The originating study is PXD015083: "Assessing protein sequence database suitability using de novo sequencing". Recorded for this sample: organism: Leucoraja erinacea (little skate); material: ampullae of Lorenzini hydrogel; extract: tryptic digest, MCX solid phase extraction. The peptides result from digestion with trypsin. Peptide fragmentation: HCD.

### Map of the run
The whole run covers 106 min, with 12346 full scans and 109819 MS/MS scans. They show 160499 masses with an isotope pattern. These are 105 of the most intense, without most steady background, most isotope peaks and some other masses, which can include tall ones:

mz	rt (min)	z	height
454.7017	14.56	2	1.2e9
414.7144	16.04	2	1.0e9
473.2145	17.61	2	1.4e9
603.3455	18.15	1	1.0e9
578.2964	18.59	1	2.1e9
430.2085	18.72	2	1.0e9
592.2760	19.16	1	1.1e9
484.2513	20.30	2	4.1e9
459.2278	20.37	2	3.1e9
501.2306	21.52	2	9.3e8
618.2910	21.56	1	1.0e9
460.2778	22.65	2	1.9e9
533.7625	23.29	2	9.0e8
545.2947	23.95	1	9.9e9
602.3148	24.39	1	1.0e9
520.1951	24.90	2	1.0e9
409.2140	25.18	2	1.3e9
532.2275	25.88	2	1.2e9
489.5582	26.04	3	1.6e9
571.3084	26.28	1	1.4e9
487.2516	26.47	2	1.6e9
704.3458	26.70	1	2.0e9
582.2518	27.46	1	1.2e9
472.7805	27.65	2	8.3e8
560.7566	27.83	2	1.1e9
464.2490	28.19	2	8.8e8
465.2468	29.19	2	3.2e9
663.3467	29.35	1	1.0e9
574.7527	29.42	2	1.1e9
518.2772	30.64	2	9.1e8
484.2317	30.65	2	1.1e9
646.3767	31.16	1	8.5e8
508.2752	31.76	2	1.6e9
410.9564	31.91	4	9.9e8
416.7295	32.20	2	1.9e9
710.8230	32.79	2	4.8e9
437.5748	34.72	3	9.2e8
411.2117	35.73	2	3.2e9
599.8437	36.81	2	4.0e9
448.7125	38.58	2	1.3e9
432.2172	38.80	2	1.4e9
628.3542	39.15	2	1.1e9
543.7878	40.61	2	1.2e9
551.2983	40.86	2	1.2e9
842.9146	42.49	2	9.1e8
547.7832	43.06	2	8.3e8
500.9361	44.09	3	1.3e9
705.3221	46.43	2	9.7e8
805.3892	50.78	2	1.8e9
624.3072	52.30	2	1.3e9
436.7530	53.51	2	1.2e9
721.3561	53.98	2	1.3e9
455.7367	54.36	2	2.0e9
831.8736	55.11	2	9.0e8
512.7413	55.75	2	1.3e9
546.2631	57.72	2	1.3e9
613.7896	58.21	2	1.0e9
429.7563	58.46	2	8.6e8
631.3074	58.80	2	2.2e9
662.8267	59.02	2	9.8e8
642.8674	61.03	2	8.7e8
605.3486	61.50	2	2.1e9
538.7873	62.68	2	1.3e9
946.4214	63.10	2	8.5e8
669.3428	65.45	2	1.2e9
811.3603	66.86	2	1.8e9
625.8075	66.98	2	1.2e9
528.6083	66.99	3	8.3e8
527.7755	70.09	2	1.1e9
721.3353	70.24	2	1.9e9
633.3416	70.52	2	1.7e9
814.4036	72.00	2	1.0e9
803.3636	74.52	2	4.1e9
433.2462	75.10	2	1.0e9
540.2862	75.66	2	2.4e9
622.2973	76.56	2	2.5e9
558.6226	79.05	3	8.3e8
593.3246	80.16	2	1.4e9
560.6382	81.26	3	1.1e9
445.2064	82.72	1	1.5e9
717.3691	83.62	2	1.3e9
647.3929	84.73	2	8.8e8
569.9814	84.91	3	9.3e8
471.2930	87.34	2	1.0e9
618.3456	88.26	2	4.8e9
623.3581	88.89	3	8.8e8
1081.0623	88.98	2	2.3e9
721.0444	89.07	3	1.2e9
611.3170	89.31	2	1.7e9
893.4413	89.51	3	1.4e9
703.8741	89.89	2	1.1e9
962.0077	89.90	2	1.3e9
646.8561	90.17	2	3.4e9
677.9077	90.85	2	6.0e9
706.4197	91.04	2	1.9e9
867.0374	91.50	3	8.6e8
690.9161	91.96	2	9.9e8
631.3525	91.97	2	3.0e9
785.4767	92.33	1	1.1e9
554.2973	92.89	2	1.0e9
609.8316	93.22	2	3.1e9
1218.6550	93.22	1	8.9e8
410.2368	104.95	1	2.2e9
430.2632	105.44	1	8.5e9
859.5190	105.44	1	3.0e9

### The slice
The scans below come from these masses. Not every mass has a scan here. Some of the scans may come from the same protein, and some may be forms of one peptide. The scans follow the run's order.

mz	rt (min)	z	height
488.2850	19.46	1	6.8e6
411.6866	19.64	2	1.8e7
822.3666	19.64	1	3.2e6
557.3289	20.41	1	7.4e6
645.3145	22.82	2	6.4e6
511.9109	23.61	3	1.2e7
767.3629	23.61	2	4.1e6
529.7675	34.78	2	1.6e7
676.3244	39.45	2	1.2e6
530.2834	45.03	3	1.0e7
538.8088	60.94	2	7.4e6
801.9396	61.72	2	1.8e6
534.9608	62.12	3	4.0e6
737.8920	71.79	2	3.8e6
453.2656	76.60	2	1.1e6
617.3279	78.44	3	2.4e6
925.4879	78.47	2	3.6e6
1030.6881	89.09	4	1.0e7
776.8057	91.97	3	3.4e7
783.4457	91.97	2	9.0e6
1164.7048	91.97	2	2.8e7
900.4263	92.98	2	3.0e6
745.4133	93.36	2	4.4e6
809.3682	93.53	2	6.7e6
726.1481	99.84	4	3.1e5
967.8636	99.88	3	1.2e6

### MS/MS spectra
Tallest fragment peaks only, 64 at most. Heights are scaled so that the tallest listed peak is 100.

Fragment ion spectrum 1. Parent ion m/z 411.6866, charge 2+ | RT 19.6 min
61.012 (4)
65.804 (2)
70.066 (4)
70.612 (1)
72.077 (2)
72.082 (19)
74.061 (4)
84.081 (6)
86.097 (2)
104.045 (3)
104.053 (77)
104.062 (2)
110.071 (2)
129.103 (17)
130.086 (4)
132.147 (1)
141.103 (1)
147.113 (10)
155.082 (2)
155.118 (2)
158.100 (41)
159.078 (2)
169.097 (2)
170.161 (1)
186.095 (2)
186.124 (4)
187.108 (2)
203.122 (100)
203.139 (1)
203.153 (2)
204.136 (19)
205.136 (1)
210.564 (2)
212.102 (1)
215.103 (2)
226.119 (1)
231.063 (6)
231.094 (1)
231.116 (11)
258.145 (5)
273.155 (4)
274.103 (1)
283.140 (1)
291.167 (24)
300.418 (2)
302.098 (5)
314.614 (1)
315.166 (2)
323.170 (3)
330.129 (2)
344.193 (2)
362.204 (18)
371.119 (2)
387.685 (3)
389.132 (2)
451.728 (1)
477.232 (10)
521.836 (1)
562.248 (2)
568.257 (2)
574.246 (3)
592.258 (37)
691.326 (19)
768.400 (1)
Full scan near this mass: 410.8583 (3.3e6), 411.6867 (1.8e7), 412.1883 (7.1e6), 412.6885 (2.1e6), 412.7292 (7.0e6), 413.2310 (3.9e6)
Putative peptide: MVDDASGK (99%)
Annotated peaks:
| m/z | ion |
|---|---|
| 72.08 | imm. V |
| 84.08 | imm. K-NH3 |
| 104.05 | imm. M |
| 129.10 | y1-H2O |
| 130.09 | y1-NH3 |
| 147.11 | y1 |
| 159.08 | int. AS |
| 186.12 | y2-H2O |
| 187.11 | y2-NH3 |
| 203.12 | a2 |
| 204.14 | y2 |
| 215.10 | int. VD |
| 231.06 | int. DD |
| 231.12 | b2 |
| 273.16 | y3-H2O |
| 274.10 | int. DAS |
| 291.17 | y3 |
| 302.10 | int. DDA |
| 330.13 | int. VDD |
| 344.19 | y4-H2O |
| 362.20 | y4 |
| 389.13 | int. DDAS |
| 477.23 | y5 |
| 574.25 | y6-H2O |
| 592.26 | y6 |
| 691.33 | y7 |

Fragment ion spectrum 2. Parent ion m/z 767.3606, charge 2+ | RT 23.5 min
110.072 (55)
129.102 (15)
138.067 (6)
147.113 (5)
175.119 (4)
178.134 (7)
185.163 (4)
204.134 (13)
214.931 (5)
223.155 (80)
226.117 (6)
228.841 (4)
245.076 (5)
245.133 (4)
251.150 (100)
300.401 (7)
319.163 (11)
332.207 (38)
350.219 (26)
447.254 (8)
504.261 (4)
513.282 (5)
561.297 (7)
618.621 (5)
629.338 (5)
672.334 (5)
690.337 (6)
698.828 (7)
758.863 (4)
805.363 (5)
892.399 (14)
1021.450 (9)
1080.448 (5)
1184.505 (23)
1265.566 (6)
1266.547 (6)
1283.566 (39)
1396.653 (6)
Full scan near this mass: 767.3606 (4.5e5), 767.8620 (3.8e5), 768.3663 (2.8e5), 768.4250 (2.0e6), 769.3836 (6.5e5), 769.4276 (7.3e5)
Putative peptide: HLVYESDQ[Deamidated]NKDGK (90%); alternatively HLVYESDQN[Deamidated]KDGK (10%)
The doubt is over which residue is modified.
Annotated peaks, taking the likeliest candidate:
| m/z | ion |
|---|---|
| 110.07 | imm. H |
| 129.10 | y1-H2O |
| 147.11 | y1 |
| 204.13 | y2 |
| 223.16 | a2 |
| 245.08 | int. DQ[Deamidated] |
| 251.15 | b2 |
| 319.16 | y3 |
| 332.21 | b3-H2O |
| 350.22 | b3 |
| 447.25 | y4 |
| 513.28 | b4 |
| 561.30 | y5 |
| 672.33 | y6-H2O |
| 690.34 | y6 |
| 698.83 | y12++ |
| 805.36 | y7 |
| 892.40 | y8 |
| 1021.45 | y9 |
| 1184.51 | y10 |
| 1265.57 | y11-H2O |
| 1266.55 | y11-NH3 |
| 1283.57 | y11 |
| 1396.65 | y12 |

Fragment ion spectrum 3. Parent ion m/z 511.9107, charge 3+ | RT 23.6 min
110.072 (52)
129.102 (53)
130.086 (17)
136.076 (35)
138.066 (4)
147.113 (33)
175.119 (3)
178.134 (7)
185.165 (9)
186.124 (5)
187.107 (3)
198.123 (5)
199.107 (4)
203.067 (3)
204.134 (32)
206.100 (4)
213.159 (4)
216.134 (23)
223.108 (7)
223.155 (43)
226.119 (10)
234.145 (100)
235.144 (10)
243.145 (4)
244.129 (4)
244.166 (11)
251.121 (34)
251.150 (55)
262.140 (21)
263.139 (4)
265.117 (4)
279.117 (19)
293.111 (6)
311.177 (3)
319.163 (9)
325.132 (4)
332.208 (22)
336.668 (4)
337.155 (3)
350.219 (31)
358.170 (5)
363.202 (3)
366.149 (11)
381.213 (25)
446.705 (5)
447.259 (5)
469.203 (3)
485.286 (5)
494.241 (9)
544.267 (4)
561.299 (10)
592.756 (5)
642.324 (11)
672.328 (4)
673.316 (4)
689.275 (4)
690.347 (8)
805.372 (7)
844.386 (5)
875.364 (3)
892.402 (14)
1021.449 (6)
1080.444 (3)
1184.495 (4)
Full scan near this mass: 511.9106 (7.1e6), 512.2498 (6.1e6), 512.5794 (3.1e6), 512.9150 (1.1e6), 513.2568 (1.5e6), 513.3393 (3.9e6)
The same neutral mass as scan 2, in a different charge state and at about the same time. Shared peaks include scan 2's y3, y4, y5, y6, y7, y8, y9 and y10.
Putative peptide: HLVYESDQ[Deamidated]NKDGK (95%)
Annotated peaks:
| m/z | ion |
|---|---|
| 110.07 | imm. H |
| 129.10 | y1-H2O |
| 130.09 | y1-NH3 |
| 136.08 | imm. Y |
| 147.11 | y1 |
| 185.17 | int. LV-CO |
| 186.12 | y2-H2O |
| 187.11 | y2-NH3 |
| 203.07 | int. SD |
| 204.13 | y2 |
| 213.16 | int. LV |
| 216.13 | int. KD-CO |
| 223.16 | a2 |
| 235.14 | int. VY-CO |
| 243.15 | int. NK |
| 244.13 | int. KD |
| 251.15 | b2 |
| 263.14 | int. VY |
| 265.12 | int. YE-CO |
| 293.11 | int. YE |
| 319.16 | y3 |
| 332.21 | b3-H2O |
| 336.67 | y6-H2O++ |
| 350.22 | b3 |
| 358.17 | int. NKD |
| 446.71 | y8++ |
| 447.26 | y4 |
| 544.27 | y5-NH3 |
| 561.30 | y5 |
| 592.76 | y10++ |
| 642.32 | b5 |
| 672.33 | y6-H2O |
| 673.32 | y6-NH3 |
| 690.35 | y6 |
| 805.37 | y7 |
| 844.39 | b7 |
| 875.36 | y8-NH3 |
| 892.40 | y8 |
| 1021.45 | y9 |
| 1184.50 | y10 |

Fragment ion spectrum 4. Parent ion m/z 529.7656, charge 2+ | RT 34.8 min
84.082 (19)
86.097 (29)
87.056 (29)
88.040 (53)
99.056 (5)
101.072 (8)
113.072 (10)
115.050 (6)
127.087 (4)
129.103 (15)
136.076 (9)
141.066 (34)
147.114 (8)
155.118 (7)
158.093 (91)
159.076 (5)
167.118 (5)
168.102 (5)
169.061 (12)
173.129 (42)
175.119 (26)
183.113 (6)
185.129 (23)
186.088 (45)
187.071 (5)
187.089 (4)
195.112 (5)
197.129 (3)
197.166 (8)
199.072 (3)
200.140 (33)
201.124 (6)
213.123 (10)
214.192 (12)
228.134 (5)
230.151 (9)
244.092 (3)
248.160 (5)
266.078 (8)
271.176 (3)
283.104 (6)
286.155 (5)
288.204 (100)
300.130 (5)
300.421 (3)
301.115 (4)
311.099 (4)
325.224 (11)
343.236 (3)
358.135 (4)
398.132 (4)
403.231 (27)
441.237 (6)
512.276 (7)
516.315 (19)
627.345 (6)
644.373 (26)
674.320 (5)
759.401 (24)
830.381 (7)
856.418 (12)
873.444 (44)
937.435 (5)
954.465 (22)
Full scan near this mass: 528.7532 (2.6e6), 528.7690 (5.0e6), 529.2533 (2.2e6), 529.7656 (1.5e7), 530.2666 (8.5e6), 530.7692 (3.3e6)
Putative peptide: NANDLIQDR (90%)
Annotated peaks:
| m/z | ion |
|---|---|
| 86.10 | imm. L/I |
| 87.06 | a1 |
| 88.04 | imm. D |
| 101.07 | imm. Q |
| 158.09 | a2 |
| 169.06 | b2-NH3 |
| 175.12 | y1 |
| 186.09 | b2 |
| 187.09 | b2 iso1 |
| 283.10 | b3-NH3 |
| 300.13 | b3 |
| 301.12 | int. AND |
| 398.13 | b4-NH3 |
| 627.35 | y5-NH3 |
| 644.37 | y5 |
| 759.40 | y6 |
| 856.42 | y7-NH3 |
| 873.44 | y7 |

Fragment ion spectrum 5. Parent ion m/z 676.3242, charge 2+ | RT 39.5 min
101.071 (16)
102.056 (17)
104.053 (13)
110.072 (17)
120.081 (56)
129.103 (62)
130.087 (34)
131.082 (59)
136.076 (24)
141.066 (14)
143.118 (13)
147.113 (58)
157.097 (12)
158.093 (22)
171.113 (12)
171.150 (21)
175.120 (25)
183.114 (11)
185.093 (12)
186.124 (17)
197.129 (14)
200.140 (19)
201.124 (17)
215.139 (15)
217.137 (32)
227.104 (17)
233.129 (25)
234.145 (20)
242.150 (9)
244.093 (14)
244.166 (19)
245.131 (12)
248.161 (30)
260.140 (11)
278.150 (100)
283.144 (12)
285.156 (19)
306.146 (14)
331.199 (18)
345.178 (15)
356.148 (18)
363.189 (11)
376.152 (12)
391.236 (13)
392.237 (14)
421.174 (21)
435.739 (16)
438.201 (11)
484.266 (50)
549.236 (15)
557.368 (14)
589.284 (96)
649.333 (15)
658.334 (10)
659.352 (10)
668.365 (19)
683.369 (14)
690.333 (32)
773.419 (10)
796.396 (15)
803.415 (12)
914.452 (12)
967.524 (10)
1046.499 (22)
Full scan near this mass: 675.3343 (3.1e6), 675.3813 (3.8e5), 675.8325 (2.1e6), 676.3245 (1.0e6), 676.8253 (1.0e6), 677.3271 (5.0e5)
Putative peptide: [Carbamidomethyl]-TFDQLTPEESK (75%)
Annotated peaks:
| m/z | ion |
|---|---|
| 101.07 | imm. Q |
| 102.06 | imm. E |
| 120.08 | imm. F |
| 129.10 | y1-H2O |
| 130.09 | y1-NH3 |
| 131.08 | a1 |
| 147.11 | y1 |
| 197.13 | int. LT-H2O |
| 215.14 | int. LT |
| 227.10 | int. PE |
| 234.15 | y2 |
| 242.15 | int. QL |
| 244.09 | int. DQ |
| 278.15 | a2 |
| 306.15 | b2 |
| 345.18 | y3-H2O |
| 356.15 | int. PEE |
| 363.19 | y3 |
| 421.17 | b3 |
| 549.24 | b4 |
| 589.28 | y5 |
| 690.33 | y6 |
| 803.42 | y7 |
| 914.45 | y8-NH3 |
| 1046.50 | y9 |

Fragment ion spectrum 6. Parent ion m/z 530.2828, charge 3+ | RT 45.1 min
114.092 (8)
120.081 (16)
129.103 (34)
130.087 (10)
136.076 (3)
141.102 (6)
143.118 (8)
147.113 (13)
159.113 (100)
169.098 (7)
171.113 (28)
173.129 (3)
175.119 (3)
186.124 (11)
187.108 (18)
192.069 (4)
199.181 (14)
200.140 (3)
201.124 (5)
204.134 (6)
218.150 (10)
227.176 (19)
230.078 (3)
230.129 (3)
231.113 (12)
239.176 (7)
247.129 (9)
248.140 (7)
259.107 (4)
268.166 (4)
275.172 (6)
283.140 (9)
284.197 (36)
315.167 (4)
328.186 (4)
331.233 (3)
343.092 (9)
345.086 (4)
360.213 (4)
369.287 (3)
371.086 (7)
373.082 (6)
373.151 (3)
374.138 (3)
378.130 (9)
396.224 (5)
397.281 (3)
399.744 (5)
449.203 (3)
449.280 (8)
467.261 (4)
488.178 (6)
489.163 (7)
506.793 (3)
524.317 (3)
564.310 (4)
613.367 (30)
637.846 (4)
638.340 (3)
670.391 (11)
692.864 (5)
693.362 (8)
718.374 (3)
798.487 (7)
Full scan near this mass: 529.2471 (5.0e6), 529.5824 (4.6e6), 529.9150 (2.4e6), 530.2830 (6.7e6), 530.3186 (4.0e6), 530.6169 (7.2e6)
Putative peptide: GEFGADGRKGAPGLAGK isolated at M+1 (85%)
Annotated peaks:
| m/z | ion |
|---|---|
| 120.08 | imm. F |
| 129.10 | y1-H2O |
| 130.09 | y1-NH3 |
| 147.11 | y1 |
| 186.12 | y2-H2O |
| 187.11 | y2-NH3 |
| 204.13 | y2 |
| 268.17 | int. PGL |
| 275.17 | y3 |
| 283.14 | int. GAPG |
| 373.15 | b4-H2O |
| 396.22 | int. PGLAG |
| 399.74 | y9++ |
| 613.37 | y7 |
| 670.39 | y8 |
| 798.49 | y9 |

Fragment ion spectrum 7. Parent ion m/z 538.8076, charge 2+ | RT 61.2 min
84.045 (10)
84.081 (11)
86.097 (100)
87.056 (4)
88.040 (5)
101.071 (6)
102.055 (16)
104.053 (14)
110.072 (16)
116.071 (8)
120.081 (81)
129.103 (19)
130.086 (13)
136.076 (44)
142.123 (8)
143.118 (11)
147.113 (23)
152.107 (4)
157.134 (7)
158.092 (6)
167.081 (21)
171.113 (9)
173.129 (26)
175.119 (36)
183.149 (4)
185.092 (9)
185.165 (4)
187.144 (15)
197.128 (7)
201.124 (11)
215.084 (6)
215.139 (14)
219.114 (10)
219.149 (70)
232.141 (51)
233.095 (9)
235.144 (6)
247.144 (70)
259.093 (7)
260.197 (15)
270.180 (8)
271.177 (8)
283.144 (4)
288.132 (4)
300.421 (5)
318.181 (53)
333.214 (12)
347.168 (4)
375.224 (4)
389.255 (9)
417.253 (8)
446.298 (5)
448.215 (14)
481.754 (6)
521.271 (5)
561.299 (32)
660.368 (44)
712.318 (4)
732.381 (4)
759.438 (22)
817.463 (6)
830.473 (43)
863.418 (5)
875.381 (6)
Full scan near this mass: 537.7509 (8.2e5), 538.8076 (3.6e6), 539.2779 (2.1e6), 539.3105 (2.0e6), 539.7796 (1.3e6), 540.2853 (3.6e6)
Putative peptide: VFAVVITDGR (99%)
Annotated peaks:
| m/z | ion |
|---|---|
| 86.10 | imm. L/I |
| 88.04 | imm. D |
| 120.08 | imm. F |
| 143.12 | int. AV-CO |
| 158.09 | y1-NH3 |
| 171.11 | int. AV |
| 175.12 | y1 |
| 187.14 | int. IT-CO |
| 197.13 | int. IT-H2O |
| 215.14 | int. IT |
| 219.11 | int. FA |
| 219.15 | a2 |
| 232.14 | y2 |
| 247.14 | b2 |
| 270.18 | int. AVV |
| 318.18 | b3 |
| 347.17 | y3 |
| 389.26 | a4 |
| 417.25 | b4 |
| 448.22 | y4 |
| 561.30 | y5 |
| 660.37 | y6 |
| 759.44 | y7 |
| 830.47 | y8 |

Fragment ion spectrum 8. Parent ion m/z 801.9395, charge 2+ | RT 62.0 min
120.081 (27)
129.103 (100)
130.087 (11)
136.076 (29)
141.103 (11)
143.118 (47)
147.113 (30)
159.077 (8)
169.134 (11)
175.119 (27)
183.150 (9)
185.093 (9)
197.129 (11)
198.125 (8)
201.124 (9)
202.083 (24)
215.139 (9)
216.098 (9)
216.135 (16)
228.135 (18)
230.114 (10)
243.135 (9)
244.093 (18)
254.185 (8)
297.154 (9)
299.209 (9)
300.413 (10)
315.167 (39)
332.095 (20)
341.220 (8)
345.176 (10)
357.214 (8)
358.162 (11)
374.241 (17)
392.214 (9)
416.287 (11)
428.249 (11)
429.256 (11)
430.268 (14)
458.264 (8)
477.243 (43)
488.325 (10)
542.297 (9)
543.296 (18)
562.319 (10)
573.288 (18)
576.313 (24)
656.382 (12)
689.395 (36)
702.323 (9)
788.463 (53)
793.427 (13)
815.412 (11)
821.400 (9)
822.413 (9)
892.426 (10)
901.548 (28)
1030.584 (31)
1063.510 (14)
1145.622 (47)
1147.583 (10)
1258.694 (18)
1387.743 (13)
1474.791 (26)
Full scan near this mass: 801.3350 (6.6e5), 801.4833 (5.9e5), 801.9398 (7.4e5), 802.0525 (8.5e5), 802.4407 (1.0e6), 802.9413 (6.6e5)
Putative peptide: no peptide assigned

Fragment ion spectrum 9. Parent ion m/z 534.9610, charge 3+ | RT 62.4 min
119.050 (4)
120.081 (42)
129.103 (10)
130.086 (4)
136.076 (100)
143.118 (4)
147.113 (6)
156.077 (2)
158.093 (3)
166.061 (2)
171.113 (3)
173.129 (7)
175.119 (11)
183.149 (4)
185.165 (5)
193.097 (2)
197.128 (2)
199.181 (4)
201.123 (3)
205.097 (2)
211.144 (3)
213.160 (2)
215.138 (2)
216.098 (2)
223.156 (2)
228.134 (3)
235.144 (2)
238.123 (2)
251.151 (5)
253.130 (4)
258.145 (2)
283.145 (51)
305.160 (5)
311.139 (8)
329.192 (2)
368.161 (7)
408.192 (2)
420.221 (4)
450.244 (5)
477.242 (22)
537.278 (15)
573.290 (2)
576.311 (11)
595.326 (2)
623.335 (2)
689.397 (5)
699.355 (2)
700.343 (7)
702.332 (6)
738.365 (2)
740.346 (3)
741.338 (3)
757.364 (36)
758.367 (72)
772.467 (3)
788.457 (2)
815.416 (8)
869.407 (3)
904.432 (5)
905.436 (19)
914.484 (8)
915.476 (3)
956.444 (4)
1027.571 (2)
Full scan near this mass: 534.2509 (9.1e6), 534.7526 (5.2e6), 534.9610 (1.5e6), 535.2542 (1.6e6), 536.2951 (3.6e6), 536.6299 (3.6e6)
Putative peptide: no confident match

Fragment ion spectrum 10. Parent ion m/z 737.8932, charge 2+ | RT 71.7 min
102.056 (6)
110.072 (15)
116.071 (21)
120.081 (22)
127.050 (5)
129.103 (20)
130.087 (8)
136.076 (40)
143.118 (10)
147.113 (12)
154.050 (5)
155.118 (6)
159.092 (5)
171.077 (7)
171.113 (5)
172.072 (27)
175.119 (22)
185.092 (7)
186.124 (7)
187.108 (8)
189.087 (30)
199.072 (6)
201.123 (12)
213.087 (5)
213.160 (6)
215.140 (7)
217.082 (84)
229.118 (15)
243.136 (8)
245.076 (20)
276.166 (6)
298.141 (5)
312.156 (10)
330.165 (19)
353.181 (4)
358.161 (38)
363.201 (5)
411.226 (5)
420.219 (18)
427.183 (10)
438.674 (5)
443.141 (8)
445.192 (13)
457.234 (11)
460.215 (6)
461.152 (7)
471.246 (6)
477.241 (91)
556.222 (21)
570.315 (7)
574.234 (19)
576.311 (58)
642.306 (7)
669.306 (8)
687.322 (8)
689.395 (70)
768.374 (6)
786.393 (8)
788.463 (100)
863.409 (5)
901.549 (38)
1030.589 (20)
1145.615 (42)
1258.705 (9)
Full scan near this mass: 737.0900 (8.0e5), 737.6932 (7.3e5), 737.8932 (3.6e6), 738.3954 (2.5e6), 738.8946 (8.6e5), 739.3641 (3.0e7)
Putative peptide: no peptide assigned

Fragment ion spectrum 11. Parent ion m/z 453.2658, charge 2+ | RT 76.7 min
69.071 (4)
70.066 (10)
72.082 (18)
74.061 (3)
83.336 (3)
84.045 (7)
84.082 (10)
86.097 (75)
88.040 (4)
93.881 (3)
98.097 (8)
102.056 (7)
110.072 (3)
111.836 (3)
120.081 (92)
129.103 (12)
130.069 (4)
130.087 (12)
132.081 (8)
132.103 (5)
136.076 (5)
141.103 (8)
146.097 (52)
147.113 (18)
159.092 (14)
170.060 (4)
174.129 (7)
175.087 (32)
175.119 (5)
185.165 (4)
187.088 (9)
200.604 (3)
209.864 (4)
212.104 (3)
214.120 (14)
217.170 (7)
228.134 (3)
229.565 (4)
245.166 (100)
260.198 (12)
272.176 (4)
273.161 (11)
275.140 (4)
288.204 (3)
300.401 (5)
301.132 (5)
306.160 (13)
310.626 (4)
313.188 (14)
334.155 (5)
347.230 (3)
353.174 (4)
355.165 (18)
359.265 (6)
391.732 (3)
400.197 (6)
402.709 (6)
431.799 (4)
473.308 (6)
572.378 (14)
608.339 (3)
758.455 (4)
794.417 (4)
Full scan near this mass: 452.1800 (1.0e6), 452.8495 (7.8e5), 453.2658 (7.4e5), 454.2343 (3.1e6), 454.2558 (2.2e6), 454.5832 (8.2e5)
Putative peptide: FWVNVIK (99%)
Annotated peaks:
| m/z | ion |
|---|---|
| 72.08 | imm. V |
| 84.08 | imm. K-NH3 |
| 86.10 | imm. L/I |
| 120.08 | imm. F |
| 129.10 | y1-H2O |
| 130.09 | y1-NH3 |
| 147.11 | y1 |
| 159.09 | imm. W |
| 260.20 | y2 |
| 306.16 | a2 |
| 313.19 | int. VNV |
| 334.16 | b2 |
| 359.27 | y3 |
| 400.20 | int. WVN |
| 473.31 | y4 |
| 572.38 | y5 |
| 758.46 | y6 |

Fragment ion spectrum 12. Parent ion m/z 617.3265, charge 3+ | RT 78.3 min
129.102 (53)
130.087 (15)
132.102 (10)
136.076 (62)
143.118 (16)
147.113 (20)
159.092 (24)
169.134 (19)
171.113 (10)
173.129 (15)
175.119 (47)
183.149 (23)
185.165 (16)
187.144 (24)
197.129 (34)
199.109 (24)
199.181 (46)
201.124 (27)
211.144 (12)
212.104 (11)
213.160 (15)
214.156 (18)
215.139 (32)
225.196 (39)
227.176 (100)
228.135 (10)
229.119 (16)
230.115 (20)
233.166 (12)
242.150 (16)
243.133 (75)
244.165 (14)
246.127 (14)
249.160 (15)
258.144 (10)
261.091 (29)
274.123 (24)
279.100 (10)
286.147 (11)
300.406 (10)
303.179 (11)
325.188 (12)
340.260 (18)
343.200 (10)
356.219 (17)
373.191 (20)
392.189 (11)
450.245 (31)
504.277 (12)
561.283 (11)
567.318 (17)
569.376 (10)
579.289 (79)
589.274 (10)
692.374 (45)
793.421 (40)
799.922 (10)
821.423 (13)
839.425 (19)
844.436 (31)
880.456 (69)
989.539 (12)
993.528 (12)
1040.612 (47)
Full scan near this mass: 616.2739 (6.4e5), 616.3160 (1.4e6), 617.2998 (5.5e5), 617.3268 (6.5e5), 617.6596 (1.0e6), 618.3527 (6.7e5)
Putative peptide: QLTQIDGTLSTIEFQR (50%); alternatively QLTQIDGTLSTLEFQR (50%)
These differ only by I and L, which have the same mass.
Annotated peaks, taking the likeliest candidate:
| m/z | ion |
|---|---|
| 175.12 | y1 |
| 214.16 | a2 |
| 242.15 | b2 |
| 286.15 | y2-NH3 |
| 303.18 | y2 |
| 325.19 | b3-H2O |
| 343.20 | b3 |
| 450.25 | y3 |
| 561.28 | y4-H2O |
| 567.32 | b5-NH3 |
| 579.29 | y4 |
| 692.37 | y5 |
| 793.42 | y6 |
| 839.43 | b8-H2O |
| 880.46 | y7 |
| 993.53 | y8 |

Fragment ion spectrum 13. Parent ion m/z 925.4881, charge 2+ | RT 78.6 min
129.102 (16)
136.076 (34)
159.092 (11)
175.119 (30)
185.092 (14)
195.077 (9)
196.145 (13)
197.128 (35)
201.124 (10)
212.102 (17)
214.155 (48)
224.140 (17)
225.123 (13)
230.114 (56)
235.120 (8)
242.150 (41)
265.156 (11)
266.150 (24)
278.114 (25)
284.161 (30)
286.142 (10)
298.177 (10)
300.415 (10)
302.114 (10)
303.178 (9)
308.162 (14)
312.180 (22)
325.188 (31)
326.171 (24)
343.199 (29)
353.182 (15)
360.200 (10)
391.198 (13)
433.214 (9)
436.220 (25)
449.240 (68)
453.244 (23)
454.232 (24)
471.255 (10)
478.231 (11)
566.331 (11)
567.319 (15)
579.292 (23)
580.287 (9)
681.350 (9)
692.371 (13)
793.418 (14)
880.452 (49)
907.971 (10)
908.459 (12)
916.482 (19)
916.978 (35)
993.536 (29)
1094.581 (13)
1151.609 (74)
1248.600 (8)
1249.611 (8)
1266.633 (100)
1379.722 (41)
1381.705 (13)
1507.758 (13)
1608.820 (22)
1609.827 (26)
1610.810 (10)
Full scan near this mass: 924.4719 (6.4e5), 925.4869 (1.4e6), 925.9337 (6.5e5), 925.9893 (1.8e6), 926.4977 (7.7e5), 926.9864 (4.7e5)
Putative peptide: QLTQIDGTLSTIEFQR (50%); alternatively QLTQIDGTLSTLEFQR (50%)
These differ only by I and L, which have the same mass.
Annotated peaks, taking the likeliest candidate:
| m/z | ion |
|---|---|
| 175.12 | y1 |
| 201.12 | int. LS |
| 212.10 | int. TQ-H2O |
| 214.16 | a2 |
| 224.14 | b2-H2O |
| 225.12 | b2-NH3 |
| 230.11 | int. TQ |
| 242.15 | b2 |
| 286.14 | int. IDG |
| 303.18 | y2 |
| 325.19 | b3-H2O |
| 326.17 | b3-NH3 |
| 343.20 | b3 |
| 433.21 | y3-NH3 |
| 453.24 | b4-H2O |
| 454.23 | b4-NH3 |
| 471.26 | b4 |
| 566.33 | b5-H2O |
| 567.32 | b5-NH3 |
| 579.29 | y4 |
| 681.35 | b6-H2O |
| 692.37 | y5 |
| 793.42 | y6 |
| 880.45 | y7 |
| 916.48 | parent-H2O++ |
| 916.98 | parent-NH3++ |
| 993.54 | y8 |
| 1094.58 | y9 |
| 1151.61 | y10 |
| 1249.61 | y11-NH3 |
| 1266.63 | y11 |
| 1379.72 | y12 |
| 1507.76 | y13 |
| 1608.82 | y14 |
| 1609.83 | y14 iso1 |

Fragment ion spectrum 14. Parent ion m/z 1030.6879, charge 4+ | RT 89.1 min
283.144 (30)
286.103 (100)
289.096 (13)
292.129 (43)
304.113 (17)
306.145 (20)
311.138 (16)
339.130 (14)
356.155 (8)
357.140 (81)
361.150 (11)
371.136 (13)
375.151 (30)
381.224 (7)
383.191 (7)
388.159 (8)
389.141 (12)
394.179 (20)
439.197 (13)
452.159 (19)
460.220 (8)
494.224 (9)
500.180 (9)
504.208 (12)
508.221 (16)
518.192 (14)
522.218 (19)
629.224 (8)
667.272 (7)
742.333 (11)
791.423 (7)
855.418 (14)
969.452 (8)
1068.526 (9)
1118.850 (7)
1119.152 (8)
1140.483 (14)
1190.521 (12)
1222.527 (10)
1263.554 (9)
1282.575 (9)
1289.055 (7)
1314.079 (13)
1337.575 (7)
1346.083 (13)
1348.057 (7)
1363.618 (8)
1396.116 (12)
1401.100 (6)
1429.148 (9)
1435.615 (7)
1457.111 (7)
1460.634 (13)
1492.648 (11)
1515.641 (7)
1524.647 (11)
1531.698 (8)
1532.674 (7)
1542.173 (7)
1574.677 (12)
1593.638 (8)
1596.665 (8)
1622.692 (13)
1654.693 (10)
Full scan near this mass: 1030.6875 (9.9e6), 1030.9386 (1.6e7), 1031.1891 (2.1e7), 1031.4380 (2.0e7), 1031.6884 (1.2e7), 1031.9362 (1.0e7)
Putative peptide: none found

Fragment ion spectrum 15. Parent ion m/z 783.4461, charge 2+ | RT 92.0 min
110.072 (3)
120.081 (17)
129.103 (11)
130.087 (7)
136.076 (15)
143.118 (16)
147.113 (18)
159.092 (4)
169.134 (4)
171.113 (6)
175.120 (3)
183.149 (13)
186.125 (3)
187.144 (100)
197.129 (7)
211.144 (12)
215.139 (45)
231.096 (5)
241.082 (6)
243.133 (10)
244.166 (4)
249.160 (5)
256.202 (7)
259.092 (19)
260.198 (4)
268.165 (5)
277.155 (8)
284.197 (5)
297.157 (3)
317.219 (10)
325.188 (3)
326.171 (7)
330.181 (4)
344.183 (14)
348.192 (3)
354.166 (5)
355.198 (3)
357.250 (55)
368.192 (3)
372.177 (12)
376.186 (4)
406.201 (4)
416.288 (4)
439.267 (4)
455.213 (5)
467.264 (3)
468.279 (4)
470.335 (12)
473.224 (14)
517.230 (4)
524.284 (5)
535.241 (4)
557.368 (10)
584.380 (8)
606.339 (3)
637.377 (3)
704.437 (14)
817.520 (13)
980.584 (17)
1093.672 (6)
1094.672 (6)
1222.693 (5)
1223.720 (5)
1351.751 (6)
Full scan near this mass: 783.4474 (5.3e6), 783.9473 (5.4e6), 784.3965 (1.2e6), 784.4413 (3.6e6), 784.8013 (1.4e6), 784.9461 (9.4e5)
Putative peptide: unassigned

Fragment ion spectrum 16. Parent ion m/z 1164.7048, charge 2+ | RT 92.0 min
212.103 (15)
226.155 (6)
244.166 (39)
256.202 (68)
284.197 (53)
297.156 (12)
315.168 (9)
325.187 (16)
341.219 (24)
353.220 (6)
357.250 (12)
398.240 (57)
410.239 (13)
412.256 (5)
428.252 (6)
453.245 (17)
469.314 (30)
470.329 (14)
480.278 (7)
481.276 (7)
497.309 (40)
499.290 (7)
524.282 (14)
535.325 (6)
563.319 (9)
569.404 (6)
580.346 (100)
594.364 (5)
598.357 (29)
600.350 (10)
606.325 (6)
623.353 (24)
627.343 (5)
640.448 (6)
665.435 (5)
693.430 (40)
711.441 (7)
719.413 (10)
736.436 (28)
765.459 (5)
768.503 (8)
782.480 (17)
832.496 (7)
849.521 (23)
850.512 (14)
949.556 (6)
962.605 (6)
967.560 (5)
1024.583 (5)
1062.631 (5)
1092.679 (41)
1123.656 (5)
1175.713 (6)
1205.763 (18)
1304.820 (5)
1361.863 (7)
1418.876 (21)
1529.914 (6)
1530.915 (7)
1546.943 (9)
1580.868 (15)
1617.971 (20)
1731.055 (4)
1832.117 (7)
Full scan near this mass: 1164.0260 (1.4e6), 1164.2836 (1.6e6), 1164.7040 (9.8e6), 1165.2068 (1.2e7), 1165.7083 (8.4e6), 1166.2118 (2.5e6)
Putative peptide: LLNGVTIAQGGVLPNIQAVLLPK (99%)
Annotated peaks:
| m/z | ion |
|---|---|
| 212.10 | int. PN |
| 226.16 | y2-H2O |
| 244.17 | y2 |
| 284.20 | int. AVL |
| 325.19 | int. LPN |
| 341.22 | b3 |
| 357.25 | y3 |
| 398.24 | b4 |
| 412.26 | int. IQAV |
| 453.25 | int. PNIQ |
| 469.31 | a5 |
| 480.28 | b5-NH3 |
| 497.31 | b5 |
| 524.28 | int. PNIQA |
| 569.40 | y5 |
| 580.35 | b6-H2O |
| 598.36 | b6 |
| 623.35 | int. PNIQAV |
| 693.43 | b7-H2O |
| 711.44 | b7 |
| 765.46 | b8-NH3 |
| 768.50 | y7 |
| 782.48 | b8 |
| 949.56 | b10-H2O |
| 967.56 | b10 |
| 1024.58 | b11 |
| 1092.68 | y10 |
| 1123.66 | b12 |
| 1205.76 | y11 |
| 1361.86 | y13 |
| 1418.88 | y14 |
| 1529.91 | y15-NH3 |
| 1530.92 | y15-NH3 iso1 |
| 1546.94 | y15 |
| 1617.97 | y16 |
| 1731.06 | y17 |
| 1832.12 | y18 |

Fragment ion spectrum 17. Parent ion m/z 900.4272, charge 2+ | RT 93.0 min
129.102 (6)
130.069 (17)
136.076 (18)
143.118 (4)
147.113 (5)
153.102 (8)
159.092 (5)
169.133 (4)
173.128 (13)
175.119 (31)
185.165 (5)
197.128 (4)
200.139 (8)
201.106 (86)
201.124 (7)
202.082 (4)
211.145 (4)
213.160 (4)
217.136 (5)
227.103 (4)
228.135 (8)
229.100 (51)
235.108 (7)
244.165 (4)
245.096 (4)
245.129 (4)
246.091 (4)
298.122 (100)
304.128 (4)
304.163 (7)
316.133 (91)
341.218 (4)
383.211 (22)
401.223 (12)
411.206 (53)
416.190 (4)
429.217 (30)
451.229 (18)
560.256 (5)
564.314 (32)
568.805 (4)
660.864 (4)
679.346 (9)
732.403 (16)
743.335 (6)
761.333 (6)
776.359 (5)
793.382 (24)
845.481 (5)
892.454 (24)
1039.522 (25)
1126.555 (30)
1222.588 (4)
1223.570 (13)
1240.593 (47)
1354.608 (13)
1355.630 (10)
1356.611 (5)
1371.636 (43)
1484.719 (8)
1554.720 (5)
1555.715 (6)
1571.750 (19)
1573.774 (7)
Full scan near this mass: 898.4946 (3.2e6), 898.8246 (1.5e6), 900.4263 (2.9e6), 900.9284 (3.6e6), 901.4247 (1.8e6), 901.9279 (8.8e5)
Putative peptide: [Delta:H(2)C(2)]-AMSIMNSFVNDIFER (90%)
Annotated peaks:
| m/z | ion |
|---|---|
| 173.13 | int. SI-CO |
| 175.12 | y1 |
| 201.11 | a2 |
| 201.12 | int. SI |
| 202.08 | int. NS |
| 229.10 | b2 |
| 235.11 | int. SF |
| 246.09 | int. MN |
| 298.12 | b3-H2O |
| 304.16 | y2 |
| 316.13 | b3 |
| 401.22 | a4 |
| 411.21 | b4-H2O |
| 429.22 | b4 |
| 451.23 | y3 |
| 560.26 | b5 |
| 564.31 | y4 |
| 679.35 | y5 |
| 761.33 | b7 |
| 776.36 | y6-NH3 |
| 793.38 | y6 |
| 892.45 | y7 |
| 1039.52 | y8 |
| 1126.56 | y9 |
| 1222.59 | y10-H2O |
| 1223.57 | y10-NH3 |
| 1240.59 | y10 |
| 1354.61 | y11-NH3 |
| 1371.64 | y11 |
| 1484.72 | y12 |
| 1554.72 | y13-NH3 |
| 1555.72 | y13-NH3 iso1 |
| 1571.75 | y13 |

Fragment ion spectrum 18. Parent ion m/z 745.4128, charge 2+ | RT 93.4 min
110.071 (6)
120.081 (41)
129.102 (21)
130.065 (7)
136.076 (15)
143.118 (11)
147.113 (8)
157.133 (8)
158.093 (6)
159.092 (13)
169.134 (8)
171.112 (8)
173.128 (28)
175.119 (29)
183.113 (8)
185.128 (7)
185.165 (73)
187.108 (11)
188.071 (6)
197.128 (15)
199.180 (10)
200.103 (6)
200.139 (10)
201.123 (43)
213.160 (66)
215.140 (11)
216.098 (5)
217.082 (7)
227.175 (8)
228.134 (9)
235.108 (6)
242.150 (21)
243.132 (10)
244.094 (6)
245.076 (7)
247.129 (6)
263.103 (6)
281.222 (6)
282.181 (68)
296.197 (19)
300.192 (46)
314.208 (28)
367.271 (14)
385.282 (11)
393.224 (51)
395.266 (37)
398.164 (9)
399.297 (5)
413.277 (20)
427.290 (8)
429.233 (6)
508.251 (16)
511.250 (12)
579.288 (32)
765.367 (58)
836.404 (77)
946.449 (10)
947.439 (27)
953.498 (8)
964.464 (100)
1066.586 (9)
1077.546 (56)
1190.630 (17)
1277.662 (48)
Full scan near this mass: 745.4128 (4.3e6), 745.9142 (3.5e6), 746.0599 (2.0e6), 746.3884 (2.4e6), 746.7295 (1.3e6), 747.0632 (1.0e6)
Putative peptide: VLSLIQAWADAFR (99%)
Annotated peaks:
| m/z | ion |
|---|---|
| 120.08 | imm. F |
| 158.09 | y1-NH3 |
| 159.09 | imm. W |
| 173.13 | int. LS-CO |
| 175.12 | y1 |
| 183.11 | int. LS-H2O |
| 185.17 | a2 |
| 199.18 | int. LI-CO |
| 200.10 | int. QA |
| 201.12 | int. LS |
| 213.16 | b2 |
| 227.18 | int. LI |
| 242.15 | int. IQ |
| 282.18 | b3-H2O |
| 296.20 | int. LSL-H2O |
| 300.19 | b3 |
| 314.21 | int. LSL |
| 385.28 | a4 |
| 393.22 | y3 |
| 395.27 | b4-H2O |
| 413.28 | b4 |
| 427.29 | int. LSLI |
| 508.25 | y4 |
| 579.29 | y5 |
| 765.37 | y6 |
| 836.40 | y7 |
| 946.45 | y8-H2O |
| 947.44 | y8-NH3 |
| 964.46 | y8 |
| 1077.55 | y9 |
| 1190.63 | y10 |
| 1277.66 | y11 |

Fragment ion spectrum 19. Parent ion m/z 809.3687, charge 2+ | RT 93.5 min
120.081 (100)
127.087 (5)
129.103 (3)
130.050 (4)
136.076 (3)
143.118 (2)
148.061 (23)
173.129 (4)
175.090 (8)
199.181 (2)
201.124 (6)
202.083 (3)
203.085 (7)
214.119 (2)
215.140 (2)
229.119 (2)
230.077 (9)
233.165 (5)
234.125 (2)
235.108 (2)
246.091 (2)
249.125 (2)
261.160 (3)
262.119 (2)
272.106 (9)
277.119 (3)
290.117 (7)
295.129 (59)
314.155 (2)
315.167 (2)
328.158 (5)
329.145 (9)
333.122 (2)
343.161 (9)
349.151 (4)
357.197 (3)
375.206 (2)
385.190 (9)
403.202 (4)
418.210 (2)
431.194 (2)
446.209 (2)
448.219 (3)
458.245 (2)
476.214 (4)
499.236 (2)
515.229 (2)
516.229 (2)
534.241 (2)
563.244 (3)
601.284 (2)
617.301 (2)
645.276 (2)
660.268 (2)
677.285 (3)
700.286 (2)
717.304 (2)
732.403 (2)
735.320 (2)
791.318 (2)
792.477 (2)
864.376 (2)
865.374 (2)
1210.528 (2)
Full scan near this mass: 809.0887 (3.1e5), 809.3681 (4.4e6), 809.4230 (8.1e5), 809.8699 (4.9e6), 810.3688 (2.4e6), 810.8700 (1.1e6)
Putative peptide: AMSIMNSFVNDIFE (99%)
Annotated peaks:
| m/z | ion |
|---|---|
| 120.08 | imm. F |
| 130.05 | y1-H2O |
| 148.06 | y1 |
| 173.13 | int. SI-CO |
| 175.09 | a2 |
| 201.12 | int. SI |
| 202.08 | int. NS |
| 203.09 | b2 |
| 214.12 | int. VN |
| 229.12 | int. DI |
| 230.08 | int. ND |
| 233.17 | int. IF-CO |
| 235.11 | int. SF |
| 246.09 | int. MN |
| 261.16 | int. IF |
| 262.12 | a3 |
| 272.11 | b3-H2O |
| 277.12 | y2-H2O |
| 290.12 | b3 |
| 295.13 | y2 |
| 329.15 | int. VND |
| 333.12 | int. MNS |
| 343.16 | int. NDI |
| 349.15 | int. NSF |
| 375.21 | a4 |
| 385.19 | b4-H2O |
| 403.20 | b4 |
| 446.21 | int. SIMN |
| 448.22 | int. NSFV |
| 476.21 | int. FVND |
| 516.23 | b5-H2O |
| 534.24 | b5 |
| 717.30 | b7-H2O |
| 735.32 | b7 |
| 864.38 | b8-H2O |
| 1210.53 | b11 |

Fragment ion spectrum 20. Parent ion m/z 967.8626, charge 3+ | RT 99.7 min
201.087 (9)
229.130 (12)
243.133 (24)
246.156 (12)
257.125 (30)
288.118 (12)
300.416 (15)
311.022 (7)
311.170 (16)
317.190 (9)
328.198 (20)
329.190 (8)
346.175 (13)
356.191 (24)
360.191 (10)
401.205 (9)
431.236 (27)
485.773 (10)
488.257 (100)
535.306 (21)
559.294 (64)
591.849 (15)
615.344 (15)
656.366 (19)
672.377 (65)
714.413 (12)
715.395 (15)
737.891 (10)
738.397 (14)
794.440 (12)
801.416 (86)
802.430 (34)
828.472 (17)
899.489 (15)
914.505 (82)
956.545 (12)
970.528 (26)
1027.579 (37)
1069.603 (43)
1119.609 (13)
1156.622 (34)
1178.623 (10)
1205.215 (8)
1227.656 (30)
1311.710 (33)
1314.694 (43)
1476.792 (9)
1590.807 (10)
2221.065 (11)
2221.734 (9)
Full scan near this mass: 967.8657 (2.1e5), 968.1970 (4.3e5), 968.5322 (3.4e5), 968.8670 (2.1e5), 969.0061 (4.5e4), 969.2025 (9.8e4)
Putative peptide: VGAGAPVYLAAVLEYLVAEVLELAGNAAR isolated at M+2 (90%)
Annotated peaks:
| m/z | ion |
|---|---|
| 201.09 | int. AE |
| 229.13 | y2-NH3 |
| 243.13 | int. LE |
| 246.16 | y2 |
| 257.13 | int. NAA |
| 317.19 | y3 |
| 328.20 | a5 |
| 356.19 | b5 |
| 360.19 | int. PVY |
| 431.24 | y4 |
| 488.26 | y5 |
| 559.29 | y6 |
| 615.34 | int. PVYLAA |
| 672.38 | y7 |
| 801.42 | y8 |
| 899.49 | b10 |
| 914.51 | y9 |
| 970.53 | b11 |
| 1027.58 | y20-H2O++ |
| 1069.60 | b12 |
| 1311.71 | b14 |

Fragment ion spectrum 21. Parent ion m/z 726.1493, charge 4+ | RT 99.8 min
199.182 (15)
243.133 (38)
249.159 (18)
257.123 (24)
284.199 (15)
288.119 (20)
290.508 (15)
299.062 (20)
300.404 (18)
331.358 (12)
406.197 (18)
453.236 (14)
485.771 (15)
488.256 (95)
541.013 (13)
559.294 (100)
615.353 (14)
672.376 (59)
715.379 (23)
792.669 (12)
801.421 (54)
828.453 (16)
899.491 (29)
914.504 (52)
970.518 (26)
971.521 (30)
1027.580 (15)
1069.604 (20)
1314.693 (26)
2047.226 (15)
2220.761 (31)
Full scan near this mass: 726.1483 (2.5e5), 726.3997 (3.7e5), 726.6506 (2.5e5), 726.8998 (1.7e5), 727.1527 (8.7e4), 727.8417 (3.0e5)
Putative peptide: VGAGAPVYLAAVLEYLVAEVLELAGNAAR isolated at M+2 (90%)
Annotated peaks:
| m/z | ion |
|---|---|
| 243.13 | int. LE |
| 257.12 | int. NAA |
| 284.20 | int. AVL |
| 406.20 | int. LEY |
| 488.26 | y5 |
| 559.29 | y6 |
| 672.38 | y7 |
| 715.38 | b8 |
| 801.42 | y8 |
| 828.45 | b9 |
| 899.49 | b10 |
| 914.50 | y9 |
| 1027.58 | y20-H2O++ |
| 1069.60 | b12 |

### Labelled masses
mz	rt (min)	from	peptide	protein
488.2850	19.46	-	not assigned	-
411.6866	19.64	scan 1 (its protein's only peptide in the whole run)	MVDDASGK	VILL (rests on one peptide)
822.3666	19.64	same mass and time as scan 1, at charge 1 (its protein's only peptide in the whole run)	MVDDASGK	VILL (rests on one peptide)
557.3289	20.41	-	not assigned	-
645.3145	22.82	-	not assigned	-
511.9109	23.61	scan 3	HLVYESDQ[Deamidated]NKDGK	CALU
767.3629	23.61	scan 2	HLVYESDQ[Deamidated]NKDGK (site uncertain)	CALU
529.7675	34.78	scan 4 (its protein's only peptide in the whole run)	NANDLIQDR	Catalase-like (A0A1S3DSG7) (rests on one peptide)
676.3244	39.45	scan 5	[Carbamidomethyl]-TFDQLTPEESK (uncertain)	CALU, if the peptide is right
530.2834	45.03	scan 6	GEFGADGRKGAPGLAGK isolated at M+1	COL6A2
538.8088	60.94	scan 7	VFAVVITDGR	COL6A2
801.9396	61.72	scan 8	not assigned	-
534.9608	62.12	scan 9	not assigned	-
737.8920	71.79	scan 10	not assigned	-
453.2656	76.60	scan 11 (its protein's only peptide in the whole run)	FWVNVIK	PLXNA1 (or a close relative) (rests on one peptide)
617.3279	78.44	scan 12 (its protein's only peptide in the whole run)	QLTQIDGTLSTIEFQR (I or L uncertain)	CHMP4C (rests on one peptide)
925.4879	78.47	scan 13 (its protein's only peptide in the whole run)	QLTQIDGTLSTIEFQR (I or L uncertain)	CHMP4C (rests on one peptide)
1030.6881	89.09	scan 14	not assigned	-
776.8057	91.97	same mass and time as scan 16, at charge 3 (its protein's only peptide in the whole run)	LLNGVTIAQGGVLPNIQAVLLPK	Histone H2A (A0A1S4E9L2) (rests on one peptide)
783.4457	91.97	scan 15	not assigned	-
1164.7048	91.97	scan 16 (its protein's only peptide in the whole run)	LLNGVTIAQGGVLPNIQAVLLPK	Histone H2A (A0A1S4E9L2) (rests on one peptide)
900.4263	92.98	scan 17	[Delta:H(2)C(2)]-AMSIMNSFVNDIFER	Histone H2B (A0A452RSG3)
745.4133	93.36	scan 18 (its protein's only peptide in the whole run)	VLSLIQAWADAFR	tmyb-1 (rests on one peptide)
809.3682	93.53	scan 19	AMSIMNSFVNDIFE	Histone H2B (A0A452RSG3)
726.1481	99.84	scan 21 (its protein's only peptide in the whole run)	VGAGAPVYLAAVLEYLVAEVLELAGNAAR isolated at M+2	Histone H2A (A0A1S4E9L2) (rests on one peptide)
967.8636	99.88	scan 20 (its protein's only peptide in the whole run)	VGAGAPVYLAAVLEYLVAEVLELAGNAAR isolated at M+2	Histone H2A (A0A1S4E9L2) (rests on one peptide)

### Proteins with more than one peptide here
- Scans 6 and 7: 2 peptides of Collagen alpha-2(VI) chain (COL6A2, P12110, Homo sapiens). These scans cover residues 310-326 and 725-734 of its 1019 residues.
- Scans 16, 20 and 21: 2 peptides of Histone H2A (LOC103507294, A0A1S4E9L2, Diaphorina citri). These scans cover residues 43-71 and 96-118 of its 132 residues.
- Scans 17 and 19: 2 peptides of Histone H2B (LOC123794245, A0A452RSG3, Ursus americanus). These scans cover residues 60-74 of its 127 residues.